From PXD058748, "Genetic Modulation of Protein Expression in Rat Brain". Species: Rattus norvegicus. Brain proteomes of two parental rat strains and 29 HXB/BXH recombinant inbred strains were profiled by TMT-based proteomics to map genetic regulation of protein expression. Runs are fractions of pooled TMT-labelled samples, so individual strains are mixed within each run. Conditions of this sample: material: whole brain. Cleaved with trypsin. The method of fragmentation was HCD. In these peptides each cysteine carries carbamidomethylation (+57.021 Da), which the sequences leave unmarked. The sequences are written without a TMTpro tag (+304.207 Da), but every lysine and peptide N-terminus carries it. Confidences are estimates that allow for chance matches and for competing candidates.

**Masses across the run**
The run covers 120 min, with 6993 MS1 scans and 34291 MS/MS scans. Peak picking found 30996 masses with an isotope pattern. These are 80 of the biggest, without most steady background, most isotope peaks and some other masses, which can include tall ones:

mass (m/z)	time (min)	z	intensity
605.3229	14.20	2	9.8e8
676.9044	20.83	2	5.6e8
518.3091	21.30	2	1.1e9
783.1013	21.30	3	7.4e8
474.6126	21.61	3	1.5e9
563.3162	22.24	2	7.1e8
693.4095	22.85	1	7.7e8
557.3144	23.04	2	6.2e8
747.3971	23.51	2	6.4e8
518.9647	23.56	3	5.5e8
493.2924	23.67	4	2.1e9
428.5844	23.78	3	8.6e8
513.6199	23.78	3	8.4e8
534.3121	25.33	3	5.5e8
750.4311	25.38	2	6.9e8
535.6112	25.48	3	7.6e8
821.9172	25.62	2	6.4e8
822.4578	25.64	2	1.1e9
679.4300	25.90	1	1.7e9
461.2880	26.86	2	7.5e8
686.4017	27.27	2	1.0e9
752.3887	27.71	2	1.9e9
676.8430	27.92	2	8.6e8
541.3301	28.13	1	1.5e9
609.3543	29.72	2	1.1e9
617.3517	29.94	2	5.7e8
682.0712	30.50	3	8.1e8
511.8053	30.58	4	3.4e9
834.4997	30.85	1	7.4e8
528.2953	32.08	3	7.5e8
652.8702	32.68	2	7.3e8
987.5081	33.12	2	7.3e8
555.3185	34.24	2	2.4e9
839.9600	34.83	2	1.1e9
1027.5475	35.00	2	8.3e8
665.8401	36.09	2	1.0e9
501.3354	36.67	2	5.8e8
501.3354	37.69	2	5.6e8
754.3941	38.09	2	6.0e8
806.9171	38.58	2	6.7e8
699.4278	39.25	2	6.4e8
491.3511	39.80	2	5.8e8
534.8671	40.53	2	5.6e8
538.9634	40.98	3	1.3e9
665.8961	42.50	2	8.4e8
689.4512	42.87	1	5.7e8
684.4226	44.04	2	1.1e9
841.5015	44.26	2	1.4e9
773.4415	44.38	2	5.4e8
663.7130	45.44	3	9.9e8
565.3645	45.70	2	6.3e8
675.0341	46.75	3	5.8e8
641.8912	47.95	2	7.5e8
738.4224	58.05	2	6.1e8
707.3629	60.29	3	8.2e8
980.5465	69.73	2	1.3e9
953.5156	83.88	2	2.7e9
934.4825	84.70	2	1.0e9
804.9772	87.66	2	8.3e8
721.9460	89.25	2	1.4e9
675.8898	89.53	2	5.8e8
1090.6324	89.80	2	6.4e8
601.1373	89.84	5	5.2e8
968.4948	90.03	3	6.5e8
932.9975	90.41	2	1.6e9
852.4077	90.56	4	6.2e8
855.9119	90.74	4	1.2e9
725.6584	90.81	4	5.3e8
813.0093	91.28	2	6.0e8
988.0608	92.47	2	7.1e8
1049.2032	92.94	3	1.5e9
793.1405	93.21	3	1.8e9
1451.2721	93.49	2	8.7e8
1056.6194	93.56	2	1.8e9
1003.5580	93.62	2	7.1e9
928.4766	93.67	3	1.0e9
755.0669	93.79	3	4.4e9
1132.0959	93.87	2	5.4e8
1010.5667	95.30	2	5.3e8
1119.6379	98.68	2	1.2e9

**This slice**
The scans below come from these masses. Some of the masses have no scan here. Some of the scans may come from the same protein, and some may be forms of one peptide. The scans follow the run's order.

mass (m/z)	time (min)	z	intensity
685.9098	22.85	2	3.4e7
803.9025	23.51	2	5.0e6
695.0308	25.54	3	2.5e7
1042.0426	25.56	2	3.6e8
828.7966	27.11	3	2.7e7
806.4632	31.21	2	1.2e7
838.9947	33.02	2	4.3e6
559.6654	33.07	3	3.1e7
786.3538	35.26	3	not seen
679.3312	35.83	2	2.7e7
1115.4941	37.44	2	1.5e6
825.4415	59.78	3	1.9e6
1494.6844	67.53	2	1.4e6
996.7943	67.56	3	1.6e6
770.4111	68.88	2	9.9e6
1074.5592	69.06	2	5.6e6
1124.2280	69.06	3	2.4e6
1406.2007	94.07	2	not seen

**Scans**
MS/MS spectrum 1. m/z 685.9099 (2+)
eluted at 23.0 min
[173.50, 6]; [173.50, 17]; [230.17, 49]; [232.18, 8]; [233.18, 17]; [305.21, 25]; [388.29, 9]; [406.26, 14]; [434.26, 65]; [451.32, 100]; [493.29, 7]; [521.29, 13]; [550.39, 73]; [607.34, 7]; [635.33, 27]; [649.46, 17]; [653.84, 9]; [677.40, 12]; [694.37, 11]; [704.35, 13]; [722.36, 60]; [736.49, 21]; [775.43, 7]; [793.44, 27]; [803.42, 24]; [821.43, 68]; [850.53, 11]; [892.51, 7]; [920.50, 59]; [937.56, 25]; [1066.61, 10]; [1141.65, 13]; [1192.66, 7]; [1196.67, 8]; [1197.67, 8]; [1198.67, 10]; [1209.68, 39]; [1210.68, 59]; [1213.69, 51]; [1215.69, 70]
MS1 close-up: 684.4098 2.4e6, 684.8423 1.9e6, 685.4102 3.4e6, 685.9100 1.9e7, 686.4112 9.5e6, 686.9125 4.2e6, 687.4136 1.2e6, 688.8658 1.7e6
Explained peaks:
m/z 451.32: y1 +K
m/z 550.39: y2 +V
m/z 649.46: y3 +V
m/z 736.49: y4 +S
m/z 850.53: y5 +N
m/z 937.56: y6 +S
m/z 434.26: b1 +E
m/z 521.29: b2 +S
m/z 635.33: b3 +N
m/z 722.36: b4 +S
m/z 821.43: b5 +V
m/z 920.50: b6 +V
m/z 704.35: b4-H2O
m/z 803.42: b5-H2O
m/z 406.26: a1
m/z 493.29: a2
m/z 607.34: a3
m/z 694.37: a4
m/z 793.44: a5
m/z 892.51: a6
m/z 677.40: prec-NH3(2+)
m/z 305.21: cleaved tag
Rank 1: ESNSVVK
Estimated confidence: 99%
Runners-up: none found

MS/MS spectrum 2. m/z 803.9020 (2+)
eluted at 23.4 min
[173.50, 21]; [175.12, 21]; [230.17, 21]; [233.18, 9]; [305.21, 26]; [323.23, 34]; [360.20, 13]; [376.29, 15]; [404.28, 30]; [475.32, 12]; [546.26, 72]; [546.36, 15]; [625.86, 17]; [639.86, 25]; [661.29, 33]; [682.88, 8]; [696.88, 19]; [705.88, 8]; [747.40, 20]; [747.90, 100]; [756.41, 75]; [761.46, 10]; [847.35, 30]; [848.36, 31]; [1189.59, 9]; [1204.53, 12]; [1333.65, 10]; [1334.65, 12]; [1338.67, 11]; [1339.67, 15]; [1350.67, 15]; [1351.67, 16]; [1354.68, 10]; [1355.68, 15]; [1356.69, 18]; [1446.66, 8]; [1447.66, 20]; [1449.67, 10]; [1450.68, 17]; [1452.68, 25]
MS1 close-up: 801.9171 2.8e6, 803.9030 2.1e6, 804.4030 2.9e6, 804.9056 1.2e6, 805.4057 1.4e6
Explained peaks:
m/z 175.12: y1 +R
m/z 360.20: y3 +NA
m/z 546.26: y5 +GE
m/z 661.29: y6 +D
m/z 847.35: y8 +AD
m/z 404.28: b1 +V
m/z 475.32: b2 +A
m/z 546.36: b3 +A
m/z 376.29: a1
m/z 305.21: cleaved tag
m/z 848.36: y8+i
Rank 1: VAAVDADDGENAR
Estimated confidence: 99%
Runners-up: none found

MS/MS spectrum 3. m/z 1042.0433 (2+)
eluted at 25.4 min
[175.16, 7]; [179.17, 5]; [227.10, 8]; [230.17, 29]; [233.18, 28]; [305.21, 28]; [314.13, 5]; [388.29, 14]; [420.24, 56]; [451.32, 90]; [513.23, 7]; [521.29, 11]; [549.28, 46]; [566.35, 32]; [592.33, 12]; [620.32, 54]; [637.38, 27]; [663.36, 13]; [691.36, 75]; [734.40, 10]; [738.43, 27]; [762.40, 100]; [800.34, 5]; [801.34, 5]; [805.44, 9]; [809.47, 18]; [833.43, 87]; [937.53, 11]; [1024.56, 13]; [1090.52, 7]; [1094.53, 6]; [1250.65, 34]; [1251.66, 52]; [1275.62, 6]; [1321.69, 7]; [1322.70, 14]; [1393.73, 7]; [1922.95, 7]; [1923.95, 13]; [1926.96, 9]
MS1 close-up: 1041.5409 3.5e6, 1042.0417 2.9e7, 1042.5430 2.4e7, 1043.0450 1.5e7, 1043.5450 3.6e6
Explained peaks:
m/z 451.32: y1 +K
m/z 566.35: y2 +D
m/z 637.38: y3 +A
m/z 738.43: y4 +T
m/z 809.47: y5 +A
m/z 937.53: y7 +GA
m/z 1024.56: y8 +S
m/z 1250.65: y10 +PE
m/z 1321.69: y11 +A
m/z 420.24: b1 +D
m/z 549.28: b2 +E
m/z 620.32: b3 +A
m/z 691.36: b4 +A
m/z 762.40: b5 +A
m/z 833.43: b6 +A
m/z 521.29: a2
m/z 592.33: a3
m/z 663.36: a4
m/z 734.40: a5
m/z 805.44: a6
m/z 227.10: int. PE
m/z 314.13: int. PES
m/z 513.23: int. PESGAA
m/z 305.21: cleaved tag
m/z 1251.66: y10+i
Rank 1: DEAAAAPESGAATADK
Estimated confidence: 99%
Runners-up: none found

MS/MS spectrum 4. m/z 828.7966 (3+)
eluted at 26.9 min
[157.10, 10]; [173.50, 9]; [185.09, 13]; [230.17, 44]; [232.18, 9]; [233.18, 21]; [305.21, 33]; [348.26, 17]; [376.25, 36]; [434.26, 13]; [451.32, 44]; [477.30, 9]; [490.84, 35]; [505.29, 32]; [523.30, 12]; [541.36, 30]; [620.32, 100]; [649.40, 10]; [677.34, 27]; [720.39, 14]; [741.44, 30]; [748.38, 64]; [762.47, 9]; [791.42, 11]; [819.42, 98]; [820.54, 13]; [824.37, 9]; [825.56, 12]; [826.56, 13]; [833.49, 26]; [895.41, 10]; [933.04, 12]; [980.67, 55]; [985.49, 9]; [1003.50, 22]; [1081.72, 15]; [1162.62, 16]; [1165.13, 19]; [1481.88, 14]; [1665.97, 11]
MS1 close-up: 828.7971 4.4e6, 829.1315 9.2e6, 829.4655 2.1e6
Explained peaks:
m/z 451.32: y1 +K
m/z 980.67: y3 +PK
m/z 490.84: y3(2+)
m/z 1081.72: y4 +T
m/z 541.36: y4(2+)
m/z 649.40: y6(2+) +SE
m/z 1481.88: y8 +PS
m/z 741.44: y8(2+)
m/z 1665.97: y10 +PS
m/z 833.49: y10(2+)
m/z 933.04: y13(2+) +GAA
m/z 376.25: b1 +A
m/z 505.29: b2 +E
m/z 620.32: b3 +D
m/z 677.34: b4 +G
m/z 748.38: b5 +A
m/z 819.42: b6 +A
m/z 1003.50: b8 +PS
m/z 985.49: b8-H2O
m/z 348.26: a1
m/z 477.30: a2
m/z 720.39: a5
m/z 791.42: a6
m/z 157.10: int. PS-CO
m/z 185.09: int. PS
m/z 305.21: cleaved tag
Rank 1: AEDGAAPSPSSETPKK
Estimated confidence: 99%
Runners-up: none found

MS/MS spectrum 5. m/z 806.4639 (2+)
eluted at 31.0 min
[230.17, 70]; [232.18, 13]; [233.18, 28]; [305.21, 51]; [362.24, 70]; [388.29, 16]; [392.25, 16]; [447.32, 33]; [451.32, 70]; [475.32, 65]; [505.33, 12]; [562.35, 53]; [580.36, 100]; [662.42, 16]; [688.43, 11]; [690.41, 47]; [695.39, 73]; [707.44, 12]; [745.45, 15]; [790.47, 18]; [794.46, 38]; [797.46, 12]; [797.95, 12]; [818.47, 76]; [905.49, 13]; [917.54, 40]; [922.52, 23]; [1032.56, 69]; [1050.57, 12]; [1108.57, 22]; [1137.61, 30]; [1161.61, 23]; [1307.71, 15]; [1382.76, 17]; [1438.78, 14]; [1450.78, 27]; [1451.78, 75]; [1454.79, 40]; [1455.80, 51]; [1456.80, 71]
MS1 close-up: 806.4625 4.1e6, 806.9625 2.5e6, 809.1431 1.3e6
Explained peaks:
m/z 451.32: y1 +K
m/z 580.36: y2 +E
m/z 695.39: y3 +D
m/z 794.46: y4 +V
m/z 922.52: y5 +Q
m/z 1050.57: y6 +Q
m/z 1137.61: y7 +S
m/z 362.24: b1 +G
m/z 475.32: b2 +L
m/z 562.35: b3 +S
m/z 690.41: b4 +Q
m/z 818.47: b5 +Q
m/z 917.54: b6 +V
m/z 1032.56: b7 +D
m/z 1161.61: b8 +E
m/z 905.49: y5-NH3
m/z 447.32: a2
m/z 662.42: a4
m/z 790.47: a5
m/z 797.46: prec-H2O(2+)
m/z 797.95: prec-NH3(2+)
m/z 305.21: cleaved tag
Rank 1: GLSQQVDEK
Estimated confidence: 99%
Runners-up: none found

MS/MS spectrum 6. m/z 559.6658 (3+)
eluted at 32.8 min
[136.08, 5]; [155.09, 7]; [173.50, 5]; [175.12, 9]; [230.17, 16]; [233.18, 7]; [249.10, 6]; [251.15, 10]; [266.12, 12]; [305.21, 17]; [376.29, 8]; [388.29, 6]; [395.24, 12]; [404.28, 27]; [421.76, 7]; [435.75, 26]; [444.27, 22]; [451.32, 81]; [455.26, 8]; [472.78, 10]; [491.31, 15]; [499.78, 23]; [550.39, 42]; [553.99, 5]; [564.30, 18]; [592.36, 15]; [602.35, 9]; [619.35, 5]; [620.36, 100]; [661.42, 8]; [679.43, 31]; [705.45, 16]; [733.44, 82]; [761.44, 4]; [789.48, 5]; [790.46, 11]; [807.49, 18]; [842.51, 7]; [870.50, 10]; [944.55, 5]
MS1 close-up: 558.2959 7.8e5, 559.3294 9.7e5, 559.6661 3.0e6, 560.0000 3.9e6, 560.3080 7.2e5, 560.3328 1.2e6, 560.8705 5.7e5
Explained peaks:
m/z 451.32: y1 +K
m/z 550.39: y2 +V
m/z 679.43: y3 +E
m/z 807.49: y4 +Q
m/z 944.55: y5 +H
m/z 472.78: y5(2+)
m/z 404.28: b1 +V
m/z 491.31: b2 +S
m/z 620.36: b3 +E
m/z 733.44: b4 +L
m/z 870.50: b5 +H
m/z 435.75: b5(2+)
m/z 499.78: b6(2+) +Q
m/z 564.30: b7(2+) +E
m/z 661.42: y3-H2O
m/z 789.48: y4-H2O
m/z 790.46: y4-NH3
m/z 395.24: y4-H2O(2+)
m/z 602.35: b3-H2O
m/z 376.29: a1
m/z 592.36: a3
m/z 705.45: a4
m/z 842.51: a5
m/z 553.99: prec-NH3(3+)
m/z 251.15: int. LH
m/z 266.12: int. HQ
m/z 305.21: cleaved tag
Rank 1: VSELHQEVK
Estimated confidence: 99%
Runners-up: none found

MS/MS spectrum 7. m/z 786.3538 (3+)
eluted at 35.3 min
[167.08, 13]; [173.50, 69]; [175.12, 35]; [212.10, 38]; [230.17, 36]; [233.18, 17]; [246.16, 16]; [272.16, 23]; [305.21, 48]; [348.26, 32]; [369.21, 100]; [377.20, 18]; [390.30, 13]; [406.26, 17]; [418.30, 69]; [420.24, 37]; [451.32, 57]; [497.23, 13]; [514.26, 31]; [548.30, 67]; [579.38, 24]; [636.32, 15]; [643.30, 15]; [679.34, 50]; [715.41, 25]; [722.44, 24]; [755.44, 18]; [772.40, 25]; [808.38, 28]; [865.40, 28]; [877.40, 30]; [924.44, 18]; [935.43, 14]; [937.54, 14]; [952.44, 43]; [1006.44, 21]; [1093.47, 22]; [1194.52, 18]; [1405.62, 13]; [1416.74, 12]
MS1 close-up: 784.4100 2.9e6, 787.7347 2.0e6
Explained peaks:
m/z 175.12: y1 +R
m/z 246.16: y2 +A
m/z 377.20: y3 +M
m/z 514.26: y4 +H
m/z 643.30: y5 +E
m/z 877.40: y7 +SF
m/z 1006.44: y8 +E
m/z 1093.47: y9 +S
m/z 1194.52: y10 +T
m/z 1405.62: y12 +PN
m/z 420.24: b1 +D
m/z 548.30: b2 +Q
m/z 679.34: b3 +M
m/z 808.38: b4 +E
m/z 865.40: b5 +G
m/z 952.44: b6 +S
m/z 497.23: y4-NH3
m/z 924.44: a6
m/z 212.10: int. PN
m/z 305.21: cleaved tag
Rank 1: DQMEGSPNTSESFEHMAR
Estimated confidence: 99%
Runners-up: none found

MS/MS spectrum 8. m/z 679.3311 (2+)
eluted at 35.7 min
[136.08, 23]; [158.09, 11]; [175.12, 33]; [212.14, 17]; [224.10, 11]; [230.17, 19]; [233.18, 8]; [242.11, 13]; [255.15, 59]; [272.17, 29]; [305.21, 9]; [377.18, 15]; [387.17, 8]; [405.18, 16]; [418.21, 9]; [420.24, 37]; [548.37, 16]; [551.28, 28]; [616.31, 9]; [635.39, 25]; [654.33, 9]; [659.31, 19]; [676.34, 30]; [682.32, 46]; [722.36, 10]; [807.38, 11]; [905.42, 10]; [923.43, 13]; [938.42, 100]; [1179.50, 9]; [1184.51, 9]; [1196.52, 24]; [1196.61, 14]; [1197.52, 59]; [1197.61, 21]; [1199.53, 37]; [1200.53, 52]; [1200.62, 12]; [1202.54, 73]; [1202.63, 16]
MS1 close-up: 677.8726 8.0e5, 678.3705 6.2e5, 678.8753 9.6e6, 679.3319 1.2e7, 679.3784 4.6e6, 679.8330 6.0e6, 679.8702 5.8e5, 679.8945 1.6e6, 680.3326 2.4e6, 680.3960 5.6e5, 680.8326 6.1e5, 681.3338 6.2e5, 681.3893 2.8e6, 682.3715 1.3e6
Explained peaks:
m/z 175.12: y1 +R
m/z 272.17: y2 +P
m/z 676.34: y6
m/z 807.38: y7 +M
m/z 938.42: y8 +M
m/z 420.24: b1 +D
m/z 551.28: b2 +M
m/z 682.32: b3 +M
m/z 923.43: b6 +PGS
m/z 158.09: y1-NH3
m/z 255.15: y2-NH3
m/z 418.21: y3-NH3
m/z 659.31: y6-NH3
m/z 905.42: b6-H2O
m/z 654.33: a3
m/z 224.10: int. PGS-H2O
m/z 242.11: int. PGS
m/z 405.18: int. PGSY
m/z 136.08: Imm-Y
m/z 305.21: cleaved tag
Rank 1: DMMPGSYPR
Estimated confidence: 99%
Runners-up: none found

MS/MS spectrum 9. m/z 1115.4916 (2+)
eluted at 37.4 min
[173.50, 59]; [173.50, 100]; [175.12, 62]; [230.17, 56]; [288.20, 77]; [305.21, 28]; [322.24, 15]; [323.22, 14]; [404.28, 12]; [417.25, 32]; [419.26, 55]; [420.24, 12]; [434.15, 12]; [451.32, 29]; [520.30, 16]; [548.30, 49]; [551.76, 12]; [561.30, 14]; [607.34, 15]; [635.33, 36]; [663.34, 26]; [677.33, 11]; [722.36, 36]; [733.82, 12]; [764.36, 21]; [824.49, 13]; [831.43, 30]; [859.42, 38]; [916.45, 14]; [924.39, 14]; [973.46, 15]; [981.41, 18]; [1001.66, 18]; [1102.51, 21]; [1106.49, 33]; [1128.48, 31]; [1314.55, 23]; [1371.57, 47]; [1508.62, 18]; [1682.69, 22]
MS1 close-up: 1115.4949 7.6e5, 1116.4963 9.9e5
Explained peaks:
m/z 175.12: y1 +R
m/z 288.20: y2 +L
m/z 417.25: y3 +E
m/z 677.33: y5 +ME
m/z 764.36: y6 +S
m/z 924.39: y7 +C
m/z 981.41: y8 +G
m/z 1128.48: y9 +F
m/z 1314.55: y11 +GE
m/z 1371.57: y12 +G
m/z 1508.62: y13 +H
m/z 1682.69: y15 +SS
m/z 419.26: b1 +N
m/z 548.30: b2 +E
m/z 635.33: b3 +S
m/z 722.36: b4 +S
m/z 859.42: b5 +H
m/z 916.45: b6 +G
m/z 973.46: b7 +G
m/z 1102.51: b8 +E
m/z 551.76: b8(2+)
m/z 733.82: b11(2+) +FGC
m/z 520.30: a2
m/z 607.34: a3
m/z 831.43: a5
m/z 1106.49: prec-H2O(2+)
m/z 305.21: cleaved tag
Rank 1: NESSHGGEFGCSMEELR
Estimated confidence: 99%
Runners-up: none found

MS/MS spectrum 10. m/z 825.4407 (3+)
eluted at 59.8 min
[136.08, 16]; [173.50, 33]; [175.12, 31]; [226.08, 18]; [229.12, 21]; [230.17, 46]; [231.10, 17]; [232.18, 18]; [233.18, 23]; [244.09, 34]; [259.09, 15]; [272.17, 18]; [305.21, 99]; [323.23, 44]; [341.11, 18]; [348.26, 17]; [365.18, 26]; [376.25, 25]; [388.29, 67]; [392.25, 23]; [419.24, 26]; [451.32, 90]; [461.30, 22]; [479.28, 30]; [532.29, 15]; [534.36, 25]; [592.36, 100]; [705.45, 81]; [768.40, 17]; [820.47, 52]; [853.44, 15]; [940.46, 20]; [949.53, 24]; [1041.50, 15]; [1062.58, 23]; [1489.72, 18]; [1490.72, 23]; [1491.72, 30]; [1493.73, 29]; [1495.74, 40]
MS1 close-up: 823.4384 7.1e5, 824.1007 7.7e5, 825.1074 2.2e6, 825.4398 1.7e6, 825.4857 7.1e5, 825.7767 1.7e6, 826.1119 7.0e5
Explained peaks:
m/z 451.32: y1 +K
m/z 392.25: b1 +S
m/z 479.28: b2 +S
m/z 592.36: b3 +L
m/z 705.45: b4 +L
m/z 820.47: b5 +D
m/z 1062.58: b7 +QN
m/z 534.36: y2-CH4SO
m/z 305.21: cleaved tag
Rank 1: SSLLDQNLTEEEVNM(ox)K
Estimated confidence: 90%
Runners-up: none found

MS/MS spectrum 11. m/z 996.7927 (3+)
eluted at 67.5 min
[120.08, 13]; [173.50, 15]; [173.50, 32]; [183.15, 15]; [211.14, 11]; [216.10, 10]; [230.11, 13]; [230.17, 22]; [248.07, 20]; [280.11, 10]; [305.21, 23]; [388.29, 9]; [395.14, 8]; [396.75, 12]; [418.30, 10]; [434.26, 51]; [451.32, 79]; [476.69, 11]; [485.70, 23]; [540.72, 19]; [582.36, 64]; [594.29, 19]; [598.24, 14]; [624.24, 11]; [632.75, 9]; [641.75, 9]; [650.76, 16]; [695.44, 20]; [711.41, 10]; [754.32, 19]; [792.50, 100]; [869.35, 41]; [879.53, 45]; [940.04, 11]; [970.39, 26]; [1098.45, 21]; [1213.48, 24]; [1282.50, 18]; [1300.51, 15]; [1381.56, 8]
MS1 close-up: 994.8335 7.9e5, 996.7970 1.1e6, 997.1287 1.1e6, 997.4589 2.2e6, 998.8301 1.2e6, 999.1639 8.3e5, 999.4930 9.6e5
Explained peaks:
m/z 451.32: y1 +K
m/z 582.36: y2 +M
m/z 695.44: y3 +L
m/z 792.50: y4 +P
m/z 396.75: y4(2+)
m/z 879.53: y5 +S
m/z 434.26: b1 +E
m/z 594.29: b2 +C
m/z 754.32: b3 +C
m/z 869.35: b4 +D
m/z 970.39: b5 +T
m/z 1098.45: b6 +Q
m/z 1213.48: b7 +D
m/z 1300.51: b8 +S
m/z 1282.50: b8-H2O
m/z 1381.56: b9-H2O
m/z 183.15: int. PL-CO
m/z 211.14: int. PL
m/z 216.10: int. QS
m/z 230.11: int. TQ
m/z 248.07: int. SC
m/z 395.14: int. SCF
m/z 120.08: Imm-F
m/z 305.21: cleaved tag
Rank 1: ECCDTQDSVSCFSTQSPLMK
Estimated confidence: 99%
Runners-up: none found

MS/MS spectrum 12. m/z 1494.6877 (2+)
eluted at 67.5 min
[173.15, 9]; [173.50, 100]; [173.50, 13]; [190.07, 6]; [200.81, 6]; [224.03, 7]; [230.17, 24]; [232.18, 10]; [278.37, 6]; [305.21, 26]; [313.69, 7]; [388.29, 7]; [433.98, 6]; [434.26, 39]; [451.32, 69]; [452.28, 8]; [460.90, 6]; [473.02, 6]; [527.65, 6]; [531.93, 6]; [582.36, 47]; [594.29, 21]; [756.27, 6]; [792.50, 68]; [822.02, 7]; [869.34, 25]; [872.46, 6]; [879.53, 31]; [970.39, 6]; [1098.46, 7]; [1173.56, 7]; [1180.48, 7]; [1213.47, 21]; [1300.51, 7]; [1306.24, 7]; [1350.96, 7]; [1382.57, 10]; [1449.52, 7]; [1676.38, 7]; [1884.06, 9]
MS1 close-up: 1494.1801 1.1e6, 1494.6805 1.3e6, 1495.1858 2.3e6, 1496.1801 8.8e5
The same neutral mass as scan 11, at another charge and at about the same time. Shared peaks include that scan's b5, b6, b7, b8, y1, y2, y4 and y5.
Explained peaks:
m/z 451.32: y1 +K
m/z 582.36: y2 +M
m/z 792.50: y4 +PL
m/z 879.53: y5 +S
m/z 434.26: b1 +E
m/z 594.29: b2 +C
m/z 869.34: b4 +CD
m/z 970.39: b5 +T
m/z 1098.46: b6 +Q
m/z 1213.47: b7 +D
m/z 1300.51: b8 +S
m/z 305.21: cleaved tag
Rank 1: ECCDTQDSVSCFSTQSPLMK
Estimated confidence: 99%
Runners-up: none found

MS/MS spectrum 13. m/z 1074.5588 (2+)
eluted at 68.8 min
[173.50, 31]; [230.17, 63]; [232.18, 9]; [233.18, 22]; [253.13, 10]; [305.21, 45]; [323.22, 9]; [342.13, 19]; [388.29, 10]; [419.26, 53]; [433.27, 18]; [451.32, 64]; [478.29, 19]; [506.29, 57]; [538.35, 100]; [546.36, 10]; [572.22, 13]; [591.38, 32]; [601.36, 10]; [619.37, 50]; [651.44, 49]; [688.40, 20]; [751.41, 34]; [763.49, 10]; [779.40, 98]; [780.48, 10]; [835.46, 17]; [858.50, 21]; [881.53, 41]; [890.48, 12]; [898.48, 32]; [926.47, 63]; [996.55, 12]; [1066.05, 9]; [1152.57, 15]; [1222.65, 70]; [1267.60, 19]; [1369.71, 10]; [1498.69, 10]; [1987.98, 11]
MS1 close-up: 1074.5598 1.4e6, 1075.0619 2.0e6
Explained peaks:
m/z 451.32: y1 +K
m/z 538.35: y2 +S
m/z 651.44: y3 +I
m/z 780.48: y4 +E
m/z 881.53: y5 +T
m/z 996.55: y6 +D
m/z 1222.65: y8 +PE
m/z 1369.71: y9 +F
m/z 419.26: b1 +N
m/z 506.29: b2 +S
m/z 619.37: b3 +L
m/z 779.40: b4 +C
m/z 926.47: b5 +F
m/z 1152.57: b7 +PE
m/z 1267.60: b8 +D
m/z 601.36: b3-H2O
m/z 478.29: a2
m/z 591.38: a3
m/z 751.41: a4
m/z 898.48: a5
m/z 1066.05: prec-NH3(2+)
m/z 342.13: int. PED
m/z 572.22: int. PEDTE
m/z 305.21: cleaved tag
Rank 1: NSLCFPEDTEISK
Estimated confidence: 99%
Runners-up: none found

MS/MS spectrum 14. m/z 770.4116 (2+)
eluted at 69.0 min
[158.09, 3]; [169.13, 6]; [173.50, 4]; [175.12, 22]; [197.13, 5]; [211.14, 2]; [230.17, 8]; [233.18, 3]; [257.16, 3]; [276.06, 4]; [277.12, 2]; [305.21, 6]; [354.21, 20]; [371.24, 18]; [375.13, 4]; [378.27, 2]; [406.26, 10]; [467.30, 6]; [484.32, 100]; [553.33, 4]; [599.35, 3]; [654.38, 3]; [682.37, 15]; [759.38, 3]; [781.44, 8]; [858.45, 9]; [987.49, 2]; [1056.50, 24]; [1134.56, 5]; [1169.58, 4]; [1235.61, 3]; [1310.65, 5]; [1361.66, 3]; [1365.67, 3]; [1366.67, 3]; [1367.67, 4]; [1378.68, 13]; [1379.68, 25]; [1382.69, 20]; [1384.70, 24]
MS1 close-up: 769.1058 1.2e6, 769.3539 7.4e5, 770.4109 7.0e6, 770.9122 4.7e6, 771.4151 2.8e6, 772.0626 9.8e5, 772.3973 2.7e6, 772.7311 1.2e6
Explained peaks:
m/z 175.12: y1 +R
m/z 371.24: y3 +PV
m/z 484.32: y4 +L
m/z 599.35: y5 +D
m/z 759.38: y6 +C
m/z 858.45: y7 +V
m/z 987.49: y8 +E
m/z 1134.56: y9 +F
m/z 406.26: b1 +T
m/z 553.33: b2 +F
m/z 682.37: b3 +E
m/z 781.44: b4 +V
m/z 1056.50: b6 +CD
m/z 1169.58: b7 +L
m/z 158.09: y1-NH3
m/z 257.16: y2-NH3
m/z 354.21: y3-NH3
m/z 467.30: y4-NH3
m/z 378.27: a1
m/z 654.38: a3
m/z 169.13: int. PV-CO
m/z 197.13: int. PV
m/z 211.14: int. LP
m/z 276.06: int. CD
m/z 277.12: int. FE
m/z 375.13: int. VCD
m/z 305.21: cleaved tag
Rank 1: TFEVCDLPVR
Estimated confidence: 99%
Runners-up: none found

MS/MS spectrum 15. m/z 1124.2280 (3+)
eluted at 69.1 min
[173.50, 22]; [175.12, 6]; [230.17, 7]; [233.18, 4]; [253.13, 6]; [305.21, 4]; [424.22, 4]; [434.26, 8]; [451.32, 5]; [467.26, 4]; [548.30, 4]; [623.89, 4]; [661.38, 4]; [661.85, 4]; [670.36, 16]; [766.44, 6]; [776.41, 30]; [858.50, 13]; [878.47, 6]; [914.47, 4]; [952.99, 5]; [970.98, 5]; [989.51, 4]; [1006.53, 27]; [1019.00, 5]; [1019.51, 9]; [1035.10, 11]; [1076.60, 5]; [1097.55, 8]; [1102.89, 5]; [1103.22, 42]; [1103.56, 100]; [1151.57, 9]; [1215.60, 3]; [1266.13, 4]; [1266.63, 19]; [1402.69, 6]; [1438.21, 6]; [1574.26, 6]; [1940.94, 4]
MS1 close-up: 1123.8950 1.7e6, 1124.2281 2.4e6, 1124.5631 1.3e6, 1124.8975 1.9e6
Explained peaks:
m/z 175.12: y1 +R
m/z 878.47: y8
m/z 1006.53: y9 +Q
m/z 1402.69: y13
m/z 1019.00: y19(2+)
m/z 434.26: b1 +E
m/z 548.30: b2 +N
m/z 661.38: b3 +L
m/z 776.41: b4 +D
m/z 989.51: y9-NH3
m/z 1103.56: y10-H2O
m/z 1102.89: prec-CH4SO(3+)
m/z 305.21: cleaved tag
m/z 1019.51: y19(2+)+i
Rank 1: ENLDPSNLM(ox)PPPNQTPSPDQPFALSTSR
Estimated confidence: 90%
Runners-up: none found

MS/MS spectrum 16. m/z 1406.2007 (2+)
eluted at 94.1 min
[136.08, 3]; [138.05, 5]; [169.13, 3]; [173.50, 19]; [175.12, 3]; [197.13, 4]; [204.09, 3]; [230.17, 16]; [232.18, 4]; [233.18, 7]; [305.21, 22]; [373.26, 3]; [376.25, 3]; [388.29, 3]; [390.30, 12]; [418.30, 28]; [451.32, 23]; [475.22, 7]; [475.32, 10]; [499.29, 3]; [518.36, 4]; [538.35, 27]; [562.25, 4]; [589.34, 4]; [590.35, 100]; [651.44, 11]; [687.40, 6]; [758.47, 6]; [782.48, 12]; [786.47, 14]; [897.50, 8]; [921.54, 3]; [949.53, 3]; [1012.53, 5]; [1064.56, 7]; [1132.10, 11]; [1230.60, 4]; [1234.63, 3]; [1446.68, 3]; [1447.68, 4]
Explained peaks:
m/z 451.32: y1 +K
m/z 538.35: y2 +S
m/z 651.44: y3 +L
m/z 782.48: y4 +M
m/z 897.50: y5 +D
m/z 1012.53: y6 +D
m/z 1230.60: y8 +SM
m/z 1446.68: y10 +SE
m/z 418.30: b1 +L
m/z 475.32: b2 +G
m/z 590.35: b3 +D
m/z 687.40: b4 +P
m/z 786.47: b5 +V
m/z 949.53: b6 +Y
m/z 1064.56: b7 +D
m/z 1234.63: b9-H2O
m/z 390.30: a1
m/z 758.47: a5
m/z 921.54: a6
m/z 169.13: int. PV-CO
m/z 197.13: int. PV
m/z 475.22: int. DPVY
m/z 562.25: int. PVYDS
m/z 136.08: Imm-Y
m/z 305.21: cleaved tag
m/z 1447.68: y10+i
Rank 1: LGDPVYDSTISESMDDMLSK
Estimated confidence: 99%
Runners-up: none found

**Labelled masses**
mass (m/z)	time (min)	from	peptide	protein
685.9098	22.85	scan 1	ESNSVVK	Copb2
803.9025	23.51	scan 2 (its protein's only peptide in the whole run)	VAAVDADDGENAR	Pcdh10 (rests on one peptide)
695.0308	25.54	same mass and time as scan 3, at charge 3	DEAAAAPESGAATADK	a variant or close relative of Marcks
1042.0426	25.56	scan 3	DEAAAAPESGAATADK	a variant or close relative of Marcks
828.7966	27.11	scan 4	AEDGAAPSPSSETPKK	Marcks
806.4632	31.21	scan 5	GLSQQVDEK	Dst
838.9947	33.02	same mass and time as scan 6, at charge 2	VSELHQEVK	Pacsin1
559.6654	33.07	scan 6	VSELHQEVK	Pacsin1
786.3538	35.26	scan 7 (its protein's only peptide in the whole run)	DQMEGSPNTSESFEHMAR	Prrc2c (rests on one peptide)
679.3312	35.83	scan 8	DMMPGSYPR	Ndufb8
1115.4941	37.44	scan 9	NESSHGGEFGCSMEELR	Atp2b2
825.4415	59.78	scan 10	SSLLDQNLTEEEVNM(ox)K	Dst
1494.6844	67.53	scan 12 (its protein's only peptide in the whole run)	ECCDTQDSVSCFSTQSPLMK	Gc (rests on one peptide)
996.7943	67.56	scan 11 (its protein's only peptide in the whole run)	ECCDTQDSVSCFSTQSPLMK	Gc (rests on one peptide)
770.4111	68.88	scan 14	TFEVCDLPVR	Copb2
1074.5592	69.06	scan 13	NSLCFPEDTEISK	Rock2
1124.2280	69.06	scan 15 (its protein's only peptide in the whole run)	ENLDPSNLM(ox)PPPNQTPSPDQPFALSTSR	Hccs (rests on one peptide)
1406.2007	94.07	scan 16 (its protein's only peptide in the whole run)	LGDPVYDSTISESMDDMLSK	Ggt7 (rests on one peptide)

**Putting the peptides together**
- Scans 1 and 14: 2 peptides of Coatomer subunit beta' (Copb2, O35142). These scans cover residues 52-61 and 407-413 of its 905 residues.
- Scans 3 and 4: 2 peptides of Myristoylated alanine-rich C-kinase substrate (Marcks, P30009) or of its close relatives.
- Scans 5 and 10: 2 peptides of Dystonin (Dst, A0A8I5ZQD4). These scans cover residues 769-784 and 5247-5255 of its 7701 residues.